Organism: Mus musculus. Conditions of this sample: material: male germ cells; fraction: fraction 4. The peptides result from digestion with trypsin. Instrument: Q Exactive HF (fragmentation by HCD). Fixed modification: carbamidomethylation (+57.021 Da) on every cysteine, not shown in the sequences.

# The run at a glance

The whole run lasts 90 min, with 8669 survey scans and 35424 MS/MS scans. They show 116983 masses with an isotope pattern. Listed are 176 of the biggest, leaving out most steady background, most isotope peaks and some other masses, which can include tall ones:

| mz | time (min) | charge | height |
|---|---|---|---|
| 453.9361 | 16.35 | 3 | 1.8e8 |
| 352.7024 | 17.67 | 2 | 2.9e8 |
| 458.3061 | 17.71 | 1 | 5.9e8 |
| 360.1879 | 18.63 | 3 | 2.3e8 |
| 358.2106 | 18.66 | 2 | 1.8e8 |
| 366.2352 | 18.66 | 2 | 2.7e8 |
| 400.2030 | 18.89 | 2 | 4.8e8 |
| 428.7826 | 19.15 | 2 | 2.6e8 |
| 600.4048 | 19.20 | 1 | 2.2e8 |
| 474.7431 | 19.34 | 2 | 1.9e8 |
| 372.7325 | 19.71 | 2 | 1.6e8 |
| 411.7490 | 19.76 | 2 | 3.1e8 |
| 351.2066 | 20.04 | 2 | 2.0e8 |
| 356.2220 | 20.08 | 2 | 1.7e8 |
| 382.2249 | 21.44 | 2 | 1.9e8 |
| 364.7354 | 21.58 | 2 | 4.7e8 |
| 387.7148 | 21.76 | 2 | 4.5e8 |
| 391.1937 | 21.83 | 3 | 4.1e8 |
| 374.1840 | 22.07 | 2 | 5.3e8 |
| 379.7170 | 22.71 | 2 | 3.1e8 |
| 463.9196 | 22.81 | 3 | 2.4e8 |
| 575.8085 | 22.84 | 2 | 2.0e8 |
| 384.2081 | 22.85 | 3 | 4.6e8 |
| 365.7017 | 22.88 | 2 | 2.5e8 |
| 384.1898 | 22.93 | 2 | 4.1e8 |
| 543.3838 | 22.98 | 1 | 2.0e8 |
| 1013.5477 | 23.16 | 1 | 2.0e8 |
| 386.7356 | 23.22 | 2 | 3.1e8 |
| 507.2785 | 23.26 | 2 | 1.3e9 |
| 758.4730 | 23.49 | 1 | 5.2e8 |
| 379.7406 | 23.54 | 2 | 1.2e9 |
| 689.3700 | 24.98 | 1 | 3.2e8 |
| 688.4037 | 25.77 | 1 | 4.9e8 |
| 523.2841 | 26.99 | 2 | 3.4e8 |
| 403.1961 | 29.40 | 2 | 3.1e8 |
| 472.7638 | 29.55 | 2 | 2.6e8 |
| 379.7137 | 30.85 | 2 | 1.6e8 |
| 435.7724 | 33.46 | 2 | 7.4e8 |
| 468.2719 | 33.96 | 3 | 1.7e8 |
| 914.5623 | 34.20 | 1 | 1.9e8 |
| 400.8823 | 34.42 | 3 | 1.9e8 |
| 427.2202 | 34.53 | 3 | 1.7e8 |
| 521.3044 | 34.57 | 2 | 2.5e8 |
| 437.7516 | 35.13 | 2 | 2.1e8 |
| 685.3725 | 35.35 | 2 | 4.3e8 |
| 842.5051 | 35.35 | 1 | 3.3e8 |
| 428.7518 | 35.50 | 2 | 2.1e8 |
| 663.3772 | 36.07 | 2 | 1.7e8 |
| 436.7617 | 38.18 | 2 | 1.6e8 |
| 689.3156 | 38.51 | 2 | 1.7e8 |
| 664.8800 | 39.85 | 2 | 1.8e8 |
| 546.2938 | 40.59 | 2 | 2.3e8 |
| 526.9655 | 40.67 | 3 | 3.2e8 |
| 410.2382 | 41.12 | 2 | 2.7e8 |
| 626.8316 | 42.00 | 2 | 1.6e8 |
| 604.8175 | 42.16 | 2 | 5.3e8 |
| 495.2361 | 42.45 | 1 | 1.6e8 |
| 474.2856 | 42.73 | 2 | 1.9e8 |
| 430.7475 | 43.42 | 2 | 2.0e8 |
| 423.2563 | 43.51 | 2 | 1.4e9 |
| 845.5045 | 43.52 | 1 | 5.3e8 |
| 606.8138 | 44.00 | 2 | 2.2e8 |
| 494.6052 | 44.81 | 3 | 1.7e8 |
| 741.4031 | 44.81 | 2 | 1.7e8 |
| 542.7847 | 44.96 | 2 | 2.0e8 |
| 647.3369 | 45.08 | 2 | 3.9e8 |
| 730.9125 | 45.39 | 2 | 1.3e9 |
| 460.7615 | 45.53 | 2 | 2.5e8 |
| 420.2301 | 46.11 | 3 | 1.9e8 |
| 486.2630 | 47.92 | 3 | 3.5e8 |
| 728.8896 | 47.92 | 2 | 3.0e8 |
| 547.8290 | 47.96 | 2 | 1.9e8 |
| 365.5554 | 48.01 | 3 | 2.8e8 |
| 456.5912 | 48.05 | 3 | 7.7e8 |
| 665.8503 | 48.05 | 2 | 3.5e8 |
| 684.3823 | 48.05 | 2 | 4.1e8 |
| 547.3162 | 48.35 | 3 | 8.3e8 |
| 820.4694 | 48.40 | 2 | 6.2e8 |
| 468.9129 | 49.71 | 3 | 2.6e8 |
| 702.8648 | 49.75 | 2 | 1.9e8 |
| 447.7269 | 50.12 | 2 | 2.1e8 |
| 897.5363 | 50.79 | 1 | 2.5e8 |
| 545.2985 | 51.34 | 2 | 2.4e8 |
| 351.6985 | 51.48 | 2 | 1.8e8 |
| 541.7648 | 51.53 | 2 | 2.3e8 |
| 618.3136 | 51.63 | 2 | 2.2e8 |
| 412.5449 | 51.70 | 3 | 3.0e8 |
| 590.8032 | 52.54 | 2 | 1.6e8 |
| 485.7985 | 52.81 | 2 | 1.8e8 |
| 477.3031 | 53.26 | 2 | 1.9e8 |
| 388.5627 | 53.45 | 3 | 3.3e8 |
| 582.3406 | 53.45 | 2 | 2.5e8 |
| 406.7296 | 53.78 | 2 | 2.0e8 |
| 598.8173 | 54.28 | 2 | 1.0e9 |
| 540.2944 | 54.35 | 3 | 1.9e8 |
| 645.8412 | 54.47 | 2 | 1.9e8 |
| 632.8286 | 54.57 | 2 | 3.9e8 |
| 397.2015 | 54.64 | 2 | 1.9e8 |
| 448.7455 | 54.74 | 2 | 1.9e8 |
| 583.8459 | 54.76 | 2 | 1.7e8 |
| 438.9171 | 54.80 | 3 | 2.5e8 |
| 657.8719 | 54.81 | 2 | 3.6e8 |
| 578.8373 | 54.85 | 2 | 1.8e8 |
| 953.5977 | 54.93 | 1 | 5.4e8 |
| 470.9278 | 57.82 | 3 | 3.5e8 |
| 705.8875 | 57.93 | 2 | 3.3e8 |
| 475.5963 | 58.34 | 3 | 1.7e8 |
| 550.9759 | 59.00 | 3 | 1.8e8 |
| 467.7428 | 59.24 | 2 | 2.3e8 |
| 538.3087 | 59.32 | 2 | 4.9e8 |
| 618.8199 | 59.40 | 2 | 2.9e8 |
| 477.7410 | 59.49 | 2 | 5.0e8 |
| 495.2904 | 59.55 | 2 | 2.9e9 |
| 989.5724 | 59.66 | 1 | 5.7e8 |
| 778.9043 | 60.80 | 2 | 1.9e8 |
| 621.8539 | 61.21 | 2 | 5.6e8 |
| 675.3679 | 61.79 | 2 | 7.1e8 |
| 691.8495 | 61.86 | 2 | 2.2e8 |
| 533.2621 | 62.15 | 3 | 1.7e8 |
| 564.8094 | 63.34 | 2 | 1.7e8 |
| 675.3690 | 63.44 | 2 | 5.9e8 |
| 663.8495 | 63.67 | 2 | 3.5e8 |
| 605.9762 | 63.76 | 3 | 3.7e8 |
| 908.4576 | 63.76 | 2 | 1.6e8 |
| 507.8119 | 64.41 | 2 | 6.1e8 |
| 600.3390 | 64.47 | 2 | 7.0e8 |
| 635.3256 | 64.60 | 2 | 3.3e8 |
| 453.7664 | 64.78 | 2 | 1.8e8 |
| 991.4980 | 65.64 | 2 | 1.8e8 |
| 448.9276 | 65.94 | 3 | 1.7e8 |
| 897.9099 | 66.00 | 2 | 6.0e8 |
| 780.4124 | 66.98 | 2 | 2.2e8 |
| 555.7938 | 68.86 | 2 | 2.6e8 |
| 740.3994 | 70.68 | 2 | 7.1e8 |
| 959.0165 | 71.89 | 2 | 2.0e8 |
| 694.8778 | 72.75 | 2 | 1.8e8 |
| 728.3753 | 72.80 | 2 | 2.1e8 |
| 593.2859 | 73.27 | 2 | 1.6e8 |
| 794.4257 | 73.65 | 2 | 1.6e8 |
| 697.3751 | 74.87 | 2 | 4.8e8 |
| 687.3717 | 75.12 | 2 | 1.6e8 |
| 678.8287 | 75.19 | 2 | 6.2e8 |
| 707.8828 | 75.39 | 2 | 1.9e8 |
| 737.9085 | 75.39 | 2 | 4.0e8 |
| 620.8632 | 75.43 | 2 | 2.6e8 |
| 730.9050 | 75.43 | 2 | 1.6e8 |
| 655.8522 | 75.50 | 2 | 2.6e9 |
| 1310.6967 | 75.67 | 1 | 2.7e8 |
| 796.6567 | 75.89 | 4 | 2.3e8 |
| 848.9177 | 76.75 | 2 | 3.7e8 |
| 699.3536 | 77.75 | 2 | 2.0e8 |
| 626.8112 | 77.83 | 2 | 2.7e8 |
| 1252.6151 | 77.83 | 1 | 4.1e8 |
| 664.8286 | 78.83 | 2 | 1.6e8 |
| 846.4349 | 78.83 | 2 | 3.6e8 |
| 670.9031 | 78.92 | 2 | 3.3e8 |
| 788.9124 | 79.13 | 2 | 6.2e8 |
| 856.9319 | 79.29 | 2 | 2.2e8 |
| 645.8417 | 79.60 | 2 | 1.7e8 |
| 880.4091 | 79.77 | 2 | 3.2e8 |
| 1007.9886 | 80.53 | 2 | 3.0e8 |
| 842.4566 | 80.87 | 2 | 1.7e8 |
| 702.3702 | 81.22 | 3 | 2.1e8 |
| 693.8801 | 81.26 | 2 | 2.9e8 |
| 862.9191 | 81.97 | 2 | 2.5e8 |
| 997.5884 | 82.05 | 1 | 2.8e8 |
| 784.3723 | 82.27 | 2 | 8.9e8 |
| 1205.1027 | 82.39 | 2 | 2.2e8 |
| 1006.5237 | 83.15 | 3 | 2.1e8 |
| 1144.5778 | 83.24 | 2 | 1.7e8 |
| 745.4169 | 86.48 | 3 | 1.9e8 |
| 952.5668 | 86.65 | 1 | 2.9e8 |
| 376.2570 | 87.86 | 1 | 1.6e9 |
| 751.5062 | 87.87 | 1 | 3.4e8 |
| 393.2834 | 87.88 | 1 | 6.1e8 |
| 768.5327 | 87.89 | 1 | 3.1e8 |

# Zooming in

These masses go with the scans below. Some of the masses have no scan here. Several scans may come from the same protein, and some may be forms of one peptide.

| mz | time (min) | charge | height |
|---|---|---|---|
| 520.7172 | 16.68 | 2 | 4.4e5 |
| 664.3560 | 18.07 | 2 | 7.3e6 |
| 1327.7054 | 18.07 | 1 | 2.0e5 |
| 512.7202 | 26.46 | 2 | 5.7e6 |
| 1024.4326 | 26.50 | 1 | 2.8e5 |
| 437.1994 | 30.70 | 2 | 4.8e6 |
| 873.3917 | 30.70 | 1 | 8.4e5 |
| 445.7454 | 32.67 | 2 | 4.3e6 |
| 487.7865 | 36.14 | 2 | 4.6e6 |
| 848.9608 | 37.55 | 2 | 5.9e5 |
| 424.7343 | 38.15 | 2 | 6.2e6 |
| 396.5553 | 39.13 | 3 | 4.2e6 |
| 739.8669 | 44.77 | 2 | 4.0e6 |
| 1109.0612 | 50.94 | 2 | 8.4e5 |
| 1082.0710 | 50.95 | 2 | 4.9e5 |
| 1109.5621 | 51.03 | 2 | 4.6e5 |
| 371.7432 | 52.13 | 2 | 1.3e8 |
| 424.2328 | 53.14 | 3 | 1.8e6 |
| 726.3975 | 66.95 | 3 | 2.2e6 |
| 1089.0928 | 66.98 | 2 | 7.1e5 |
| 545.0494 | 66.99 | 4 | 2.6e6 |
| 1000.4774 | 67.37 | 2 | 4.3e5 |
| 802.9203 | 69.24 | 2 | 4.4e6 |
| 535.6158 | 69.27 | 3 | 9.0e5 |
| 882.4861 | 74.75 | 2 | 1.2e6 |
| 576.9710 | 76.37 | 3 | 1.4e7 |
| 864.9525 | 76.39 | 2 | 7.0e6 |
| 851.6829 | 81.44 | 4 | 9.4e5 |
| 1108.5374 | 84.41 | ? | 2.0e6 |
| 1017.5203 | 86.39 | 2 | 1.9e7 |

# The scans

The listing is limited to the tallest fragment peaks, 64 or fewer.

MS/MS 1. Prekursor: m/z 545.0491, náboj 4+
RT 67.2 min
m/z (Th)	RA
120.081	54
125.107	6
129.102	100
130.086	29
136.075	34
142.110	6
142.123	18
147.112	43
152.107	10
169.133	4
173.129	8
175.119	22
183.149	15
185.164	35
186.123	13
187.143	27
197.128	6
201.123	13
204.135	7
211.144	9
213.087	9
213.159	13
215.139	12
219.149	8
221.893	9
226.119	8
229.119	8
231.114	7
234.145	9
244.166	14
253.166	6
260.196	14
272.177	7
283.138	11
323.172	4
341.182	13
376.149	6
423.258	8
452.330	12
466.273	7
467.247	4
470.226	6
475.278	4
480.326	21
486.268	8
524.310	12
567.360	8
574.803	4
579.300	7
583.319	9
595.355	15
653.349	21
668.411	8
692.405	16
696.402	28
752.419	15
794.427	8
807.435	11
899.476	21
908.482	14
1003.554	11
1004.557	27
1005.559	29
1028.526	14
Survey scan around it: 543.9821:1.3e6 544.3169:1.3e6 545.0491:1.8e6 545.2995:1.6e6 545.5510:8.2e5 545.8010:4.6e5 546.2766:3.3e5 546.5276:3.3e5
Ions assigned: 147.11 (y1), 260.20 (y2), 423.26 (y3), 524.31 (y4), 653.35 (y5), 752.42 (y6), 899.48 (y7), 1028.53 (y8), 215.14 (b2), 696.40 (b6), 129.10 (y1-18), 130.09 (y1-17), 197.13 (b2-18), 1003.55 (b9-18), 187.14 (a2), 668.41 (a6), 341.18 (PDK internal), 470.23 (PDKE internal), 480.33 (IRPI internal), 486.27 (TDIR internal), 120.08 (Imm-F), 136.08 (Imm-Y)
Leading candidate: LTDIRPIPDKEFVETYIK
Confidence: very strong
From: Syndetin (Vps50, Q8CI71)

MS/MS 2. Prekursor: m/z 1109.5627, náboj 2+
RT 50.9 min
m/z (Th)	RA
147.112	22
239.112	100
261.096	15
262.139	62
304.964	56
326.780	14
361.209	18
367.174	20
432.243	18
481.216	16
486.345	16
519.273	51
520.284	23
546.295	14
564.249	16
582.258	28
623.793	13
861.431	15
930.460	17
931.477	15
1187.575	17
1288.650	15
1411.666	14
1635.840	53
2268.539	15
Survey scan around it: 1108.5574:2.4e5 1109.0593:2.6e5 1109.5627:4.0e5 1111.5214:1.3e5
Ions assigned: 147.11 (y1), 262.14 (y2), 361.21 (y3), 432.24 (y4), 519.27 (y5), 861.43 (y9), 1288.65 (y13), 1635.84 (y16), 239.11 (b2), 367.17 (b3), 481.22 (b4), 582.26 (b5), 564.25 (b5-18)
Leading candidate: THQNTPLHWAVAAGN(+0.98)VSAVDK isolated at M+1
Confidence: weak
Also possible: THQNTPLHWAVAAGNVSAVDK isolated at M+2 [very weak]
From: Palmitoyltransferase ZDHHC13 (Zdhhc13, Q9CWU2)

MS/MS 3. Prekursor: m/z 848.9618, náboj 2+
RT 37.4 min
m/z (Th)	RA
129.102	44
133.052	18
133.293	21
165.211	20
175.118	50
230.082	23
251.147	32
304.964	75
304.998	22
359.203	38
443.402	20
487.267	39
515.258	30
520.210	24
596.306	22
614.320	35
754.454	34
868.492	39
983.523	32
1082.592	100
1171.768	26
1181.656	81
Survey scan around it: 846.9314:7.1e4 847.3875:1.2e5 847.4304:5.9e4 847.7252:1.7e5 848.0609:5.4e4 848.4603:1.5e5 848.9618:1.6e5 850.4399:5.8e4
Ions assigned: 175.12 (y1), 359.20 (y3), 754.45 (y7), 868.49 (y8), 983.52 (y9), 1082.59 (y10), 1181.66 (y11), 515.26 (b4), 614.32 (b5), 596.31 (b11-18^2), 487.27 (a4), 251.15 (LH internal)
Leading candidate: YTLHVVDNPAVKPSR isolated at M+1
Confidence: very strong
From: eEF1A lysine and N-terminal methyltransferase (Mettl13, Q91YR5)

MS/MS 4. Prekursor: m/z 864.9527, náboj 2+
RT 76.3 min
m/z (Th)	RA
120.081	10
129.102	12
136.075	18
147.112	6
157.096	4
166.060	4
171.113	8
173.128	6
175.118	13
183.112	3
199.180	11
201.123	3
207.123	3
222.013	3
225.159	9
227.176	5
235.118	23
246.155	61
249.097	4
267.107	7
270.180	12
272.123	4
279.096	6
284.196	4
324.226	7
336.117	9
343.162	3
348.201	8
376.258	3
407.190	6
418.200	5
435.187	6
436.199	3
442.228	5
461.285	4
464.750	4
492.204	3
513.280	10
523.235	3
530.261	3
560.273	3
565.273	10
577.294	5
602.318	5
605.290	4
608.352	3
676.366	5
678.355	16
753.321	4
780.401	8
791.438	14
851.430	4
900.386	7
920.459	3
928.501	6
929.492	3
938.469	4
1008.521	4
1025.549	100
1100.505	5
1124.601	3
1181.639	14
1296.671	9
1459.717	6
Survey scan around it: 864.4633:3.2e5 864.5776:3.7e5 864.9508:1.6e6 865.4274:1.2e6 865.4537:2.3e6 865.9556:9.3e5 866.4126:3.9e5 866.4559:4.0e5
Ions assigned: 175.12 (y1), 246.16 (y2), 418.20 (y4), 565.27 (y5), 678.36 (y6), 791.44 (y7), 928.50 (y8), 464.75 (y8^2), 1025.55 (y9), 513.28 (y9^2), 1181.64 (y11), 1296.67 (y12), 1459.72 (y13), 171.11 (b2), 270.18 (b3), 605.29 (b6), 938.47 (b9), 1008.52 (y9-17), 530.26 (b5-18), 920.46 (b9-18), 577.29 (a6), 129.10 (GV-28 internal), 157.10 (GV internal), 199.18 (LI-28 internal), 207.12 (PH-28 internal), 227.18 (LI internal), 235.12 (PH internal), 272.12 (DGV internal), 279.10 (YD internal), 336.12 (YDG internal), 348.20 (PHL internal), 435.19 (GVYD internal), 461.29 (PHLI internal), 608.35 (PHLIF internal), 120.08 (Imm-F), 136.08 (Imm-Y)
Leading candidate: LGVYDGVPHLIFGDAR
Confidence: very strong
From: MCG1035416 (mCG_1035416, A0ABJ3HKR0)

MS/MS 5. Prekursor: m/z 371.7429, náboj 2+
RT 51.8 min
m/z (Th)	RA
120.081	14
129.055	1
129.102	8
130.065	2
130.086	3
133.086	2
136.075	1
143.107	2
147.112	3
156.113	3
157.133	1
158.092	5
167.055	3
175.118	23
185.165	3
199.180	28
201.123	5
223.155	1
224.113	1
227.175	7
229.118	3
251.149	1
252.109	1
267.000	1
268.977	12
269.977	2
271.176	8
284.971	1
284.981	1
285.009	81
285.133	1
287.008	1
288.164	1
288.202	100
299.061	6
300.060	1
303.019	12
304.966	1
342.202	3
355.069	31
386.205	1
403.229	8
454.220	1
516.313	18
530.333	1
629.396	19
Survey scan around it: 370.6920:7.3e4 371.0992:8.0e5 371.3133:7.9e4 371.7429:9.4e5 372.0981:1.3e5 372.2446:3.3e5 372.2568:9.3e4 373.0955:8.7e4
Ions assigned: 147.11 (y1), 403.23 (y4), 516.31 (y5), 629.40 (y6), 227.18 (b2), 129.10 (y1-18), 130.09 (y1-17), 386.21 (y4-17), 199.18 (a2)
Leading candidate: LLLQAGK
Confidence: moderate
From: rRNA methyltransferase 1, mitochondrial (Mrm1, Q99J25), if the peptide is right

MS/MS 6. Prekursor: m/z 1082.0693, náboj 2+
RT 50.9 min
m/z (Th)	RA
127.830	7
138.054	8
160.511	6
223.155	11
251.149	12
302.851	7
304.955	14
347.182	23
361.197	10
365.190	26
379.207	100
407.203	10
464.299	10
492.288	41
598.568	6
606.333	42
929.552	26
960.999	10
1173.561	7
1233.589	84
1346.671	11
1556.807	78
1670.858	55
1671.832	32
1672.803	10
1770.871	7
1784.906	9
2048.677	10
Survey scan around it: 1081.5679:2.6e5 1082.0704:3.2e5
Ions assigned: 1233.59 (y10), 1346.67 (y11), 1556.81 (y13), 1670.86 (y14), 961.00 (y16^2), 379.21 (b3), 492.29 (b4), 606.33 (b5), 929.55 (b8), 361.20 (b3-18), 464.30 (a4), 223.16 (HI-28 internal), 251.15 (HI internal), 365.19 (HIN internal)
Leading candidate: LQHINPLLPTCLNKEESR isolated at M+1
Confidence: strong
From: Mini-chromosome maintenance complex-binding protein (Mcmbp, Q8R3C0)

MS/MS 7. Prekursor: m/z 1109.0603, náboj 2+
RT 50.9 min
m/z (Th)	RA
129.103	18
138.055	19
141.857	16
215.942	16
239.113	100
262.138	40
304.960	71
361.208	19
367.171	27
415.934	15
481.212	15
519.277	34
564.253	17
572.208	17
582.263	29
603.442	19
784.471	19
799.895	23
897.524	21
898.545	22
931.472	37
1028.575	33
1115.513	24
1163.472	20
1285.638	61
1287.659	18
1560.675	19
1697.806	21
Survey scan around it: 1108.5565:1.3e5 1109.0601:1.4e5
Ions assigned: 262.14 (y2), 361.21 (y3), 519.28 (y5), 931.47 (y10), 1287.66 (y13), 239.11 (b2), 367.17 (b3), 481.21 (b4), 582.26 (b5), 1285.64 (b11), 799.90 (b15^2), 129.10 (y1-18), 564.25 (b5-18)
Leading candidate: THQNTPLHWAVAAGNVSAVDK isolated at M+1
Confidence: very strong
From: Palmitoyltransferase ZDHHC13 (Zdhhc13, Q9CWU2)

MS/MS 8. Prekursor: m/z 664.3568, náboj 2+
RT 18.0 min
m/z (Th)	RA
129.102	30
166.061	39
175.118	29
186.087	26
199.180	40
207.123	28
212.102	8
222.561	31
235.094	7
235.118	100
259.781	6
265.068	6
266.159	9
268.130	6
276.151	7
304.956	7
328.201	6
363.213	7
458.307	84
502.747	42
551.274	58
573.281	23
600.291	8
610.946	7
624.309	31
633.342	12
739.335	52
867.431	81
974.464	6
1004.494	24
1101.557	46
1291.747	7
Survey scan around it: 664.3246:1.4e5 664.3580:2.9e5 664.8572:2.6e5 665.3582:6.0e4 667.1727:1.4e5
Ions assigned: 175.12 (y1), 624.31 (y5), 739.34 (y6), 867.43 (y7), 1004.49 (y8), 502.75 (y8^2), 551.27 (y9^2), 199.18 (a2), 186.09 (AN internal), 207.12 (PH-28 internal), 235.12 (PH internal), 266.16 (HK internal), 363.21 (PHK internal)
Leading candidate: LIPHKDYTANR
Confidence: very strong
From: Mini-chromosome maintenance complex-binding protein (Mcmbp, Q8R3C0)

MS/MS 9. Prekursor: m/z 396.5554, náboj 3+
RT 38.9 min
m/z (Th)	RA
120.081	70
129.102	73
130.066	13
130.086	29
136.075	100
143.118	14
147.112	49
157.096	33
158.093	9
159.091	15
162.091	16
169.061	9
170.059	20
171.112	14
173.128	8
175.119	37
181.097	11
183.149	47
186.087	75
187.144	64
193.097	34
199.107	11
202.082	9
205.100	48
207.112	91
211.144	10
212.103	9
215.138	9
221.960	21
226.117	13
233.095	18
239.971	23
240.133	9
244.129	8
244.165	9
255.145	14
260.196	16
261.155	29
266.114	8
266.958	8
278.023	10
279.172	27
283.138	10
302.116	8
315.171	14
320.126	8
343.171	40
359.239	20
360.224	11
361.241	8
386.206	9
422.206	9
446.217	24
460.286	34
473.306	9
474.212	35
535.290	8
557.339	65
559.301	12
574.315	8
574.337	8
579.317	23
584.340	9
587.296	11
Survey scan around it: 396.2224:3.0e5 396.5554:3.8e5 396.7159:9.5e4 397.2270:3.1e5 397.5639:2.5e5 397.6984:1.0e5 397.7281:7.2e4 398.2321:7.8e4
Ions assigned: 147.11 (y1), 261.16 (y2), 360.22 (y3), 473.31 (y4), 343.17 (b3), 474.21 (b4), 587.30 (b5), 129.10 (y1-18), 130.09 (y1-17), 244.13 (y2-17), 584.34 (y5-17), 446.22 (a4), 559.30 (a5)
Leading candidate: RGEMLQLVNK
Confidence: very strong
From: MCG1035416 (mCG_1035416, A0ABJ3HKR0)

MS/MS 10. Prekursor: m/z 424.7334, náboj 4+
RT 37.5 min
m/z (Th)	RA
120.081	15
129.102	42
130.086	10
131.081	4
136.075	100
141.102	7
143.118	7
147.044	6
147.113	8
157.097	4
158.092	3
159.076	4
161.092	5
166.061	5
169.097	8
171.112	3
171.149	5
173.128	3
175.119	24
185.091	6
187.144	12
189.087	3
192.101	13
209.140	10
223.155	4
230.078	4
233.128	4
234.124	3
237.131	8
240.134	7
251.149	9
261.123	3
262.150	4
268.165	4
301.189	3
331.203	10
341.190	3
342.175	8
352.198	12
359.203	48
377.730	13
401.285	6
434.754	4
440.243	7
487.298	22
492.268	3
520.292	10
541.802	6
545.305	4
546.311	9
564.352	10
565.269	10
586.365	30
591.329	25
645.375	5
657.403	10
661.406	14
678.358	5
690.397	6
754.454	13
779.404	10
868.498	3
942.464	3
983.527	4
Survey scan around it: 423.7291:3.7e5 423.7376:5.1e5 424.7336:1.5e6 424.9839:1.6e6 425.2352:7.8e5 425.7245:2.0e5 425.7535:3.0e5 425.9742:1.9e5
Ions assigned: 175.12 (y1), 262.15 (y2), 359.20 (y3), 487.30 (y4), 586.37 (y5), 657.40 (y6), 754.45 (y7), 377.73 (y7^2), 868.50 (y8), 434.75 (y8^2), 983.53 (y9), 492.27 (y9^2), 541.80 (y10^2), 591.33 (y11^2), 440.24 (y12^3), 942.46 (b8), 158.09 (y1-17), 341.19 (y3-18), 342.18 (y3-17), 141.10 (PA-28 internal), 143.12 (AV-28 internal), 157.10 (PS-28 internal), 169.10 (PA internal), 171.11 (AV internal), 185.09 (PS internal), 223.16 (LH-28 internal), 230.08 (DN internal), 251.15 (LH internal), 268.17 (PAV internal), 352.20 (TLH internal), 136.08 (Imm-Y)
Leading candidate: YTLHVVDNPAVKPSR
Confidence: very strong
From: eEF1A lysine and N-terminal methyltransferase (Mettl13, Q91YR5)

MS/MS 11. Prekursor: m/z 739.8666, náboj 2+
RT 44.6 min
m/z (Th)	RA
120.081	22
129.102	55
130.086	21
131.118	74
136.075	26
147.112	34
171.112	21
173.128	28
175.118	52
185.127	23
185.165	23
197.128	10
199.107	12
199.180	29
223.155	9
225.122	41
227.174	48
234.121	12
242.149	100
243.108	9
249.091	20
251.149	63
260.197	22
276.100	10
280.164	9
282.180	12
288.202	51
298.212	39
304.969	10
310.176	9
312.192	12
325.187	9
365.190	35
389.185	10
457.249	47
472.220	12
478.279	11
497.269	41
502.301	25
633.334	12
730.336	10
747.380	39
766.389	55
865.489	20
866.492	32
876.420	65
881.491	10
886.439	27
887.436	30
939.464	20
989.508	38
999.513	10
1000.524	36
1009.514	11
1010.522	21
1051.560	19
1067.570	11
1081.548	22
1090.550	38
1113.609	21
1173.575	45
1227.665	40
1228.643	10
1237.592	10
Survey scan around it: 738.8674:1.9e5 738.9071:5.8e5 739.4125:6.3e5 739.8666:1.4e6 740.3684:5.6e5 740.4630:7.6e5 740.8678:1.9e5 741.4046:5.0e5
Ions assigned: 147.11 (y1), 260.20 (y2), 502.30 (y4), 633.33 (y5), 747.38 (y6), 876.42 (y7), 989.51 (y8), 1090.55 (y9), 1237.59 (y10), 242.15 (b2), 389.19 (b3), 129.10 (y1-18), 130.09 (y1-17), 225.12 (b2-17), 325.19 (b3-64), 472.22 (b4-18)
Leading candidate: LQM(+15.99)TIENMNQLK
Confidence: very strong
From: Mini-chromosome maintenance complex-binding protein (Mcmbp, Q8R3C0)

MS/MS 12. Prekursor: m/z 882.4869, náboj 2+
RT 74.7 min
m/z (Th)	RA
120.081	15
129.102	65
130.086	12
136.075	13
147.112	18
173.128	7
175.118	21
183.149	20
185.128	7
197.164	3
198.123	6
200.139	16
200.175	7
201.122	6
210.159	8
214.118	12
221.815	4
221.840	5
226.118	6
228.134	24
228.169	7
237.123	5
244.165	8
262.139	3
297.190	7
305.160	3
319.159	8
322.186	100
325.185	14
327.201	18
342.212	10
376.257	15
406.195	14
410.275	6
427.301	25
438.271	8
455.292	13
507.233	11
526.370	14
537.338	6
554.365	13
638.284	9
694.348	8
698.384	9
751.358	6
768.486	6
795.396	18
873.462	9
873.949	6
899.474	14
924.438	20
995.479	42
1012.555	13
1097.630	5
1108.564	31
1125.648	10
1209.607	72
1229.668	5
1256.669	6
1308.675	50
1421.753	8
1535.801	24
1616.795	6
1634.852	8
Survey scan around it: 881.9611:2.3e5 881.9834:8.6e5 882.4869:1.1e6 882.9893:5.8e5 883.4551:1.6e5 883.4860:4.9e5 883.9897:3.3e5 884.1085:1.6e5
Ions assigned: 175.12 (y1), 322.19 (y2), 694.35 (y6), 795.40 (y7), 924.44 (y8), 995.48 (y9), 1108.56 (y10), 1209.61 (y11), 1308.68 (y12), 1421.75 (y13), 1535.80 (y14), 228.17 (b2), 342.21 (b3), 455.29 (b4), 554.37 (b5), 305.16 (y2-17), 210.16 (b2-18), 325.19 (b3-17), 438.27 (b4-17), 537.34 (b5-17), 200.18 (a2), 427.30 (a4), 526.37 (a5), 173.13 (VT-28 internal), 185.13 (LA internal), 200.14 (NI-28 internal), 201.12 (VT internal), 214.12 (VN internal), 228.13 (NI internal), 327.20 (VNI internal), 120.08 (Imm-F)
Leading candidate: KVNIVTLAETGSLDFR isolated at M+1
Confidence: very strong
From: Palmitoyltransferase ZDHHC13 (Zdhhc13, Q9CWU2)

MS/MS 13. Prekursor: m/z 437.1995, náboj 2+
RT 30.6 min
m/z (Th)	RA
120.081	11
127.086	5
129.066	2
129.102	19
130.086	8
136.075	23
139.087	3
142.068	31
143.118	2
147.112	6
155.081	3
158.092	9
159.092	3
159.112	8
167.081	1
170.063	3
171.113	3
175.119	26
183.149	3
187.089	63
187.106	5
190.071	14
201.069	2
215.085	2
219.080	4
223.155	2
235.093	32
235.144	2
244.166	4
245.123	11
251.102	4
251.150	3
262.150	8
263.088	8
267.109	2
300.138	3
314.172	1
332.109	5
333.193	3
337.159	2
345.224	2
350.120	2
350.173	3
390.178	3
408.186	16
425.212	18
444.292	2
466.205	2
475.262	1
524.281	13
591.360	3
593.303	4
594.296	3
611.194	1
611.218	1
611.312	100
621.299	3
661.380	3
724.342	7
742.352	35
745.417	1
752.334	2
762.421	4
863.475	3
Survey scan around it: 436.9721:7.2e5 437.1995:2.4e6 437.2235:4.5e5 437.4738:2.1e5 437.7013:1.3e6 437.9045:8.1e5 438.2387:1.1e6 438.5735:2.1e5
Ions assigned: 175.12 (y1), 262.15 (y2), 425.21 (y3), 524.28 (y4), 611.31 (y5), 742.35 (y6), 263.09 (b2), 350.12 (b3), 158.09 (y1-17), 245.12 (y2-17), 408.19 (y3-17), 593.30 (y5-18), 724.34 (y6-18), 332.11 (b3-18), 235.09 (a2), 159.11 (SV-28 internal), 187.11 (SV internal), 201.07 (MS-18 internal), 219.08 (MS internal), 251.10 (YS internal), 350.17 (SVY internal), 136.08 (Imm-Y)
Leading candidate: MMSVYSR
Confidence: very strong
From: Integrator complex subunit 7 (Ints7, Q7TQK1)

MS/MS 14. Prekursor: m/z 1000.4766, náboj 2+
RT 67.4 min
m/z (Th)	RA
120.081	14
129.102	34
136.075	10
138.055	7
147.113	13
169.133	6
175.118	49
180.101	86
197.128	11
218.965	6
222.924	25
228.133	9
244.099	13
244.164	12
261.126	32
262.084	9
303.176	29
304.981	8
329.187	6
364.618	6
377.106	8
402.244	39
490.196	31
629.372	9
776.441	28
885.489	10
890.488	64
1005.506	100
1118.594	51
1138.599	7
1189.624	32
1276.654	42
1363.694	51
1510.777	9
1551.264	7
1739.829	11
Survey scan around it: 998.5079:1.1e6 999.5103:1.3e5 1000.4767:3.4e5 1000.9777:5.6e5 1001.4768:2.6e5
Ions assigned: 175.12 (y1), 303.18 (y2), 402.24 (y3), 629.37 (y5), 776.44 (y6), 890.49 (y7), 1005.51 (y8), 1118.59 (y9), 1189.62 (y10), 1276.65 (y11), 1363.69 (y12), 1510.78 (y13), 1739.83 (y15), 261.13 (b2), 490.20 (b4), 197.13 (b2-64), 228.13 (QV internal), 262.08 (M(+15.99)N internal), 120.08 (Imm-F)
Leading candidate: LM(+15.99)NDFSSALN(+0.98)NFQVVQR
Confidence: strong
From: Syntaxin-12 (Stx12, Q9ER00)

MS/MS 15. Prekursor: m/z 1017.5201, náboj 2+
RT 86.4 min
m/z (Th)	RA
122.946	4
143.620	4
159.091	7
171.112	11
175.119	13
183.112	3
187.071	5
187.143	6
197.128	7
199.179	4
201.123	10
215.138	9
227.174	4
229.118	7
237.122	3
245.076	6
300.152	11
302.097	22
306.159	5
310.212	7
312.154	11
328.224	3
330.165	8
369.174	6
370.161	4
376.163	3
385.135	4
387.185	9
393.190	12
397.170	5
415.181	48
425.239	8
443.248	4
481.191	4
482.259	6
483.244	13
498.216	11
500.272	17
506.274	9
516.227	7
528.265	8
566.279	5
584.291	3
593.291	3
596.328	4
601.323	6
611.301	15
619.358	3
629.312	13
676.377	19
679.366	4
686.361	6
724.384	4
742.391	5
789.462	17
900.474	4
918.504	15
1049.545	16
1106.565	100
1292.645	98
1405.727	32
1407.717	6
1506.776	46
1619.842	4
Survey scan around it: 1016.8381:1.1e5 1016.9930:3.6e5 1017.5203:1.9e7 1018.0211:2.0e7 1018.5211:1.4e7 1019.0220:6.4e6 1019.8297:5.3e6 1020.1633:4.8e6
Ions assigned: 175.12 (y1), 306.16 (y2), 393.19 (y3), 506.27 (y4), 619.36 (y5), 676.38 (y6), 789.46 (y7), 918.50 (y8), 1049.55 (y9), 1106.57 (y10), 1292.65 (y11), 1405.73 (y12), 1506.78 (y13), 171.11 (b2), 300.15 (b3), 415.18 (b4), 528.27 (b5), 629.31 (b6), 742.39 (b7), 376.16 (y3-17), 397.17 (b4-18), 611.30 (b6-18), 724.38 (b7-18), 387.19 (a4), 500.27 (a5), 183.11 (LS-18 internal), 187.07 (GE internal), 187.14 (IT-28 internal), 197.13 (IT-18 internal), 199.18 (LL-28 internal), 201.12 (LS internal), 215.14 (IT internal), 227.17 (LL internal), 229.12 (DI internal), 245.08 (ED internal), 302.10 (GED internal), 310.21 (ITL-18 internal), 312.15 (DIT-18 internal), 328.22 (ITL internal), 330.17 (DIT internal), 443.25 (DITL internal), 159.09 (Imm-W)
Leading candidate: LGEDITLWGMELGLLSMR
Confidence: very strong
From: Inactive peptidyl-prolyl cis-trans isomerase FKBP6 (Fkbp6, Q91XW8)

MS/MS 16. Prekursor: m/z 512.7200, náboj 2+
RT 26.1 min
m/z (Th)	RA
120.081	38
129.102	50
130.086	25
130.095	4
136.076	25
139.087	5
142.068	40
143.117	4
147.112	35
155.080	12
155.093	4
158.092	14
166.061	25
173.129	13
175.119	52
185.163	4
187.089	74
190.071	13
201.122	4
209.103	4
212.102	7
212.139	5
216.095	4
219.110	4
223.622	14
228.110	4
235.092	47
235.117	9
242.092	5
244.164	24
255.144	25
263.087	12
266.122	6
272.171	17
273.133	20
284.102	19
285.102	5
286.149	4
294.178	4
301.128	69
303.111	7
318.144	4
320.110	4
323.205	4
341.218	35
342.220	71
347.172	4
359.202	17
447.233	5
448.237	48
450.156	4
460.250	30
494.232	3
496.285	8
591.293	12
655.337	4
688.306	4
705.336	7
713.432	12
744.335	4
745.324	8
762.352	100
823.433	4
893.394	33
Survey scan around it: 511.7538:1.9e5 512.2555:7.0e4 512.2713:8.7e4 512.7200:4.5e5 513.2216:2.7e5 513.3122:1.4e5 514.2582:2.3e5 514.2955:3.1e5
Ions assigned: 175.12 (y1), 272.17 (y2), 359.20 (y3), 460.25 (y4), 591.29 (y5), 705.34 (y6), 762.35 (y7), 893.39 (y8), 263.09 (b2), 320.11 (b3), 158.09 (y1-17), 255.14 (y2-17), 688.31 (y6-17), 744.34 (y7-18), 745.32 (y7-17), 235.09 (a2), 303.11 (MGN internal)
Leading candidate: MMGNMTSPR
Confidence: very strong
From: Influenza virus NS1A-binding protein homolog (Ivns1abp, Q920Q8)

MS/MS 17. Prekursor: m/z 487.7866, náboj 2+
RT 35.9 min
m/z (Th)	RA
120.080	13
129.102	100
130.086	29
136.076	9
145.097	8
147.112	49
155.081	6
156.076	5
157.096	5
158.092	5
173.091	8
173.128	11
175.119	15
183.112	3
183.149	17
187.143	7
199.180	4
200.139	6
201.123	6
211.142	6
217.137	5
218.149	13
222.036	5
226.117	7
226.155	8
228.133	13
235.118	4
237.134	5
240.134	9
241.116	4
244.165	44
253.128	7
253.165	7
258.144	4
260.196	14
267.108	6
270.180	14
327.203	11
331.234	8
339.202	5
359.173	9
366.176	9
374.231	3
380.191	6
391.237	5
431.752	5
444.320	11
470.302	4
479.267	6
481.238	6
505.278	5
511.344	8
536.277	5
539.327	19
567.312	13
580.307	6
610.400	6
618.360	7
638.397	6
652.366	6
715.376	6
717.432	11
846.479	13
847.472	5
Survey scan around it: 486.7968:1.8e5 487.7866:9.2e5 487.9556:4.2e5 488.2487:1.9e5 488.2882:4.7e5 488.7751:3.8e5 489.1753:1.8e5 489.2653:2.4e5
Ions assigned: 147.11 (y1), 260.20 (y2), 391.24 (y3), 505.28 (y4), 618.36 (y5), 717.43 (y6), 846.48 (y7), 258.14 (b2), 715.38 (b6), 129.10 (y1-18), 130.09 (y1-17), 240.13 (b2-18), 241.12 (b2-17), 339.20 (b3-18), 567.31 (b5-17), 327.20 (VLN internal), 359.17 (LNM internal)
Leading candidate: KEVLNMLK
Confidence: very strong
From: Golgi apparatus protein 1 (Glg1, Q61543)

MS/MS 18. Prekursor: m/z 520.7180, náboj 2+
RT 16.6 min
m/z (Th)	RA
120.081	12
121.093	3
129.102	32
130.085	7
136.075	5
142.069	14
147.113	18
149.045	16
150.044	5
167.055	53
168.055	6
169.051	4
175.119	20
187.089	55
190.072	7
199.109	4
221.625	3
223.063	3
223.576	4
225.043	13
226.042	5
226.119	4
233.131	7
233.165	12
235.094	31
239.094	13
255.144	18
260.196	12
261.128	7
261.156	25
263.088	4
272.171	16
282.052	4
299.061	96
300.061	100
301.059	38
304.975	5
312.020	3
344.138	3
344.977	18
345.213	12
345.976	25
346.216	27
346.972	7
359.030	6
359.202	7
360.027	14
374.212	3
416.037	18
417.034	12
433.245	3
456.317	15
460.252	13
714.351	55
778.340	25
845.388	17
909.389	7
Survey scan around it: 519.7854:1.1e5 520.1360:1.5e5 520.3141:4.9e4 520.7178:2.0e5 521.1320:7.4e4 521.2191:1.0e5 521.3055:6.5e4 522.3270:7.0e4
Compared with scan 16, the neutral mass is about 16.00 Da heavier. Recurring here: scan 16's b2, y1, y2, y3 and y4. Moved by the same mass: scan 16's y8 to 909.39.
Ions assigned: 175.12 (y1), 272.17 (y2), 359.20 (y3), 460.25 (y4), 909.39 (y8), 263.09 (b2), 255.14 (y2-17), 221.63 (y4-18^2), 714.35 (y7-64), 845.39 (y8-64), 235.09 (a2)
Leading candidate: MMGNM(+15.99)TSPR
Confidence: strong
From: Influenza virus NS1A-binding protein homolog (Ivns1abp, Q920Q8)

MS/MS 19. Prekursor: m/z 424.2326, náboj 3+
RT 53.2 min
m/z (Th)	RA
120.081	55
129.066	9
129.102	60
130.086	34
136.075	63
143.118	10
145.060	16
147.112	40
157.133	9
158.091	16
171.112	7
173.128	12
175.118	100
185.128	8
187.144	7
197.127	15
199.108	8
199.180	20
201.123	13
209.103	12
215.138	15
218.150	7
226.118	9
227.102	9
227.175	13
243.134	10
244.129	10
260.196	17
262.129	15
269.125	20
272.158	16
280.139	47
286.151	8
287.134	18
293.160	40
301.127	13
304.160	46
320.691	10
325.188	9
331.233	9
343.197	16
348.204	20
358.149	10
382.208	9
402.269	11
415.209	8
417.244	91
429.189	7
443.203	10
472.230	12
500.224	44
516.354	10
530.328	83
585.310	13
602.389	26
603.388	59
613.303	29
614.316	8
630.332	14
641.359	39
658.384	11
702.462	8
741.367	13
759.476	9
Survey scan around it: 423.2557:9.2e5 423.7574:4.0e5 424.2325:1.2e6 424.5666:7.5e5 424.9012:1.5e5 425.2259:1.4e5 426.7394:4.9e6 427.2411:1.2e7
Ions assigned: 175.12 (y1), 304.16 (y2), 417.24 (y3), 530.33 (y4), 658.38 (y5), 280.14 (b3), 443.20 (b4), 500.22 (b5), 613.30 (b6), 741.37 (b7), 158.09 (y1-17), 286.15 (y2-18), 287.13 (y2-17), 641.36 (y5-17), 320.69 (y5-18^2), 262.13 (b3-18), 415.21 (a4), 472.23 (a5), 585.31 (a6), 143.12 (GL-28 internal), 171.11 (GL internal), 199.18 (LL-28 internal), 209.10 (AH internal), 215.14 (LE-28 internal), 227.18 (LL internal), 243.13 (LE internal), 301.13 (HY internal), 358.15 (HYG internal), 429.19 (AHYG internal), 136.08 (Imm-Y)
Leading candidate: AAHYGLQLLER
Confidence: very strong
From: Protein Spindly (Spdl1, Q923A2)
Probably co-isolated: SGVSLAALK, charge 2, m/z 423.26; its peaks: 145.06 (b2), 147.11 (y1), 244.13 (b3), 260.20 (y2), 331.23 (y3), 402.27 (y4), 602.39 (y6)

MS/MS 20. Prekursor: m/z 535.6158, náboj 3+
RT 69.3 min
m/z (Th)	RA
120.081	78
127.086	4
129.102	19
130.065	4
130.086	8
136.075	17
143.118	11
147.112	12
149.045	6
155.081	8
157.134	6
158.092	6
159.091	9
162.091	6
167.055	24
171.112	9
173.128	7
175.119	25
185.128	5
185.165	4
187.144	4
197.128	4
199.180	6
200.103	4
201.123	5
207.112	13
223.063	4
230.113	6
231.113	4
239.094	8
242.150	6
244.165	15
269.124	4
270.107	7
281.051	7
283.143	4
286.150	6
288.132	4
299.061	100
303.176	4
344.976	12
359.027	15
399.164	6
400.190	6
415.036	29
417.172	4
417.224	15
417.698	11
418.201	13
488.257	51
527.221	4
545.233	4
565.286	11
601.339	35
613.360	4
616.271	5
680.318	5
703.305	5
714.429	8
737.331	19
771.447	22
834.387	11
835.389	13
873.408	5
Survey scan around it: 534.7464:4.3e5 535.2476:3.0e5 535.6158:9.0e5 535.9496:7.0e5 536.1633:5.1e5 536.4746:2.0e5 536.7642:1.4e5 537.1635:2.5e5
Ions assigned: 175.12 (y1), 303.18 (y2), 417.22 (y3), 488.26 (y4), 601.34 (y5), 714.43 (y6), 771.45 (y7), 834.39 (b8), 158.09 (y1-17), 286.15 (y2-17), 400.19 (y3-17), 417.17 (b4-18), 545.23 (b5-18), 616.27 (b6-18), 703.31 (b7-18), 873.41 (b9-18), 120.08 (Imm-F)
Leading candidate: EGFTQASLGLLANQR
Confidence: very strong
From: Syndetin (Vps50, Q8CI71)

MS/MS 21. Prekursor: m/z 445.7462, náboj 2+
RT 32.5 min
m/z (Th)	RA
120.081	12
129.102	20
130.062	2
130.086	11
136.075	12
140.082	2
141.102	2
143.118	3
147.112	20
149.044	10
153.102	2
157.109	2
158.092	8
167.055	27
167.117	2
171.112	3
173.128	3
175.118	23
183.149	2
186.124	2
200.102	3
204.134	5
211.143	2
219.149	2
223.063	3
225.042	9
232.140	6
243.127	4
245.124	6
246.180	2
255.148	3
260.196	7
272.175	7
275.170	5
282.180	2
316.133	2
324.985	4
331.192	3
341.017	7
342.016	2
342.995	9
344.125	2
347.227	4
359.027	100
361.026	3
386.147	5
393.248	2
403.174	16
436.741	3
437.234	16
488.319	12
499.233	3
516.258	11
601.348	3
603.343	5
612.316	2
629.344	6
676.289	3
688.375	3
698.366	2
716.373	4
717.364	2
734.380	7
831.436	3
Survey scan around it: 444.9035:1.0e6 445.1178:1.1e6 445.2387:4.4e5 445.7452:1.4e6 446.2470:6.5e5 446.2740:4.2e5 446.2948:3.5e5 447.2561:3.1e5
Ions assigned: 175.12 (y1), 488.32 (y4), 603.34 (y5), 734.38 (y6), 403.17 (b3), 516.26 (b4), 629.34 (b5), 716.37 (b6), 157.11 (y1-18), 158.09 (y1-17), 245.12 (y2-17), 717.36 (y6-17), 386.15 (b3-17), 499.23 (b4-17), 612.32 (b5-17), 698.37 (b6-18), 601.35 (a5), 688.38 (a6), 436.74 (precursor-18^2), 437.23 (precursor-17^2)
Leading candidate: RMDLLSR
Confidence: very strong
From: MCG1035416 (mCG_1035416, A0ABJ3HKR0)

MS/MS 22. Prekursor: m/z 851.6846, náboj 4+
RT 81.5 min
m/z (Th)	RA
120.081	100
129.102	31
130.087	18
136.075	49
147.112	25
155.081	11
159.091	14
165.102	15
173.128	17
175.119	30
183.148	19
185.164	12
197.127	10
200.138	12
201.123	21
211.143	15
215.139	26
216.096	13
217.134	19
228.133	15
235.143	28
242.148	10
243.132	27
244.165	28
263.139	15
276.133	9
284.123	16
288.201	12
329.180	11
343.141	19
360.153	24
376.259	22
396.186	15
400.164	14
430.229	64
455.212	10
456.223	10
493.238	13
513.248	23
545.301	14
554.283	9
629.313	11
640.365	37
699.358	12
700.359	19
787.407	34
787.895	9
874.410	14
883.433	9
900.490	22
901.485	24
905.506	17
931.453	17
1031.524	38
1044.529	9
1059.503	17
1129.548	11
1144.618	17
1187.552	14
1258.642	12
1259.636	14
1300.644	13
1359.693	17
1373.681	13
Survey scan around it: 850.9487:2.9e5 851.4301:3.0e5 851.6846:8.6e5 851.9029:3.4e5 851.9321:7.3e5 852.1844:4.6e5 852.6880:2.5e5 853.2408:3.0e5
Ions assigned: 147.11 (y1), 430.23 (y4), 640.37 (y6), 901.49 (y8), 629.31 (b5), 700.36 (b6), 787.41 (b7), 874.41 (b8), 931.45 (b9), 1059.50 (b10), 1187.55 (b11), 1300.64 (b12), 129.10 (y1-18), 130.09 (y1-17), 1258.64 (y11-18), 1259.64 (y11-17), 1373.68 (b25-17^2), 284.12 (PGE internal), 329.18 (LNT internal), 360.15 (PFD internal), 120.08 (Imm-F)
Leading candidate: RLETEASSGQQLNTLNLSSPFDLNFPLPGEK isolated at M+1
Confidence: strong
From: Mini-chromosome maintenance complex-binding protein (Mcmbp, Q8R3C0)

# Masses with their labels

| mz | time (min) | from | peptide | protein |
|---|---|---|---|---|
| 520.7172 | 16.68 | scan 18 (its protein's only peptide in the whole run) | MMGNM(+15.99)TSPR | Ivns1abp (rests on one peptide) |
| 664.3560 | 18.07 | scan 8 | LIPHKDYTANR | Mcmbp |
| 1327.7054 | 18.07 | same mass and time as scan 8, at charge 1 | LIPHKDYTANR | Mcmbp |
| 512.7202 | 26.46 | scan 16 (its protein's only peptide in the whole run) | MMGNMTSPR | Ivns1abp (rests on one peptide) |
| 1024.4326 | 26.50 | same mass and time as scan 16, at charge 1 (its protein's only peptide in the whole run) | MMGNMTSPR | Ivns1abp (rests on one peptide) |
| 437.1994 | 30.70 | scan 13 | MMSVYSR | Ints7 |
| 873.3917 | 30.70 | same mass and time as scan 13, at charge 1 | MMSVYSR | Ints7 |
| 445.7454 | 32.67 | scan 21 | RMDLLSR | MCG1035416 (A0ABJ3HKR0) |
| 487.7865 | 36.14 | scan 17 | KEVLNMLK | Glg1 |
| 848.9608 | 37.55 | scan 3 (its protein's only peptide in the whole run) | YTLHVVDNPAVKPSR isolated at M+1 | Mettl13 (rests on one peptide) |
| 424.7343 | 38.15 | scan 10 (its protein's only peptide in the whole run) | YTLHVVDNPAVKPSR | Mettl13 (rests on one peptide) |
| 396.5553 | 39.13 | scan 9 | RGEMLQLVNK | MCG1035416 (A0ABJ3HKR0) |
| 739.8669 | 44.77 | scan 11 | LQM(+15.99)TIENMNQLK | Mcmbp |
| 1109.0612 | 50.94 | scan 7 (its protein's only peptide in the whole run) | THQNTPLHWAVAAGNVSAVDK isolated at M+1 | Zdhhc13 (rests on one peptide) |
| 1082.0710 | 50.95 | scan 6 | LQHINPLLPTCLNKEESR isolated at M+1 | Mcmbp |
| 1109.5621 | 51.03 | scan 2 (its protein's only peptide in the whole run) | THQNTPLHWAVAAGN(+0.98)VSAVDK isolated at M+1 (uncertain) | Zdhhc13 (rests on one peptide) |
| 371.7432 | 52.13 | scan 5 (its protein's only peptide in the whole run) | LLLQAGK (uncertain) | Mrm1, if the peptide is right (rests on one peptide) |
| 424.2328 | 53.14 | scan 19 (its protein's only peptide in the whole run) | AAHYGLQLLER | Spdl1 (rests on one peptide) |
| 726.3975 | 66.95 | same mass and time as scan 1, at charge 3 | LTDIRPIPDKEFVETYIK | Vps50 |
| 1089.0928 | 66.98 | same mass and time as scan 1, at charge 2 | LTDIRPIPDKEFVETYIK | Vps50 |
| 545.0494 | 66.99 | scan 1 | LTDIRPIPDKEFVETYIK | Vps50 |
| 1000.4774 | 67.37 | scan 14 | LM(+15.99)NDFSSALN(+0.98)NFQVVQR | Stx12 |
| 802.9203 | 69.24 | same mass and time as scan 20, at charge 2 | EGFTQASLGLLANQR | Vps50 |
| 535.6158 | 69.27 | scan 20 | EGFTQASLGLLANQR | Vps50 |
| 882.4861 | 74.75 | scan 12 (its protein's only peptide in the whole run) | KVNIVTLAETGSLDFR isolated at M+1 | Zdhhc13 (rests on one peptide) |
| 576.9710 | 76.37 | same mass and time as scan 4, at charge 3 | LGVYDGVPHLIFGDAR | MCG1035416 (A0ABJ3HKR0) |
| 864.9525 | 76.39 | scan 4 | LGVYDGVPHLIFGDAR | MCG1035416 (A0ABJ3HKR0) |
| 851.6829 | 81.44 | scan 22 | RLETEASSGQQLNTLNLSSPFDLNFPLPGEK isolated at M+1 | Mcmbp |
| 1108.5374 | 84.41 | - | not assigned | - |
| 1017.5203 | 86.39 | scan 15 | LGEDITLWGMELGLLSMR | Fkbp6 |

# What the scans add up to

- Scans 1 and 20: 2 peptides of Syndetin (Vps50, Q8CI71). These scans cover residues 148-162 and 891-908 of its 964 residues.
- Scans 2, 7 and 12: 2 peptides of Palmitoyltransferase ZDHHC13 (Zdhhc13, Q9CWU2). These scans cover residues 215-235 and 410-425 of its 622 residues.
- Scans 4, 9 and 21: 3 peptides of MCG1035416 (mCG_1035416, A0ABJ3HKR0). These scans cover residues 102-108, 129-138 and 225-240 of its 340 residues.
- Scans 6, 8, 11 and 22: 4 peptides of Mini-chromosome maintenance complex-binding protein (Mcmbp, Q8R3C0). These scans cover residues 205-235, 315-332 and 420-442 of its 642 residues.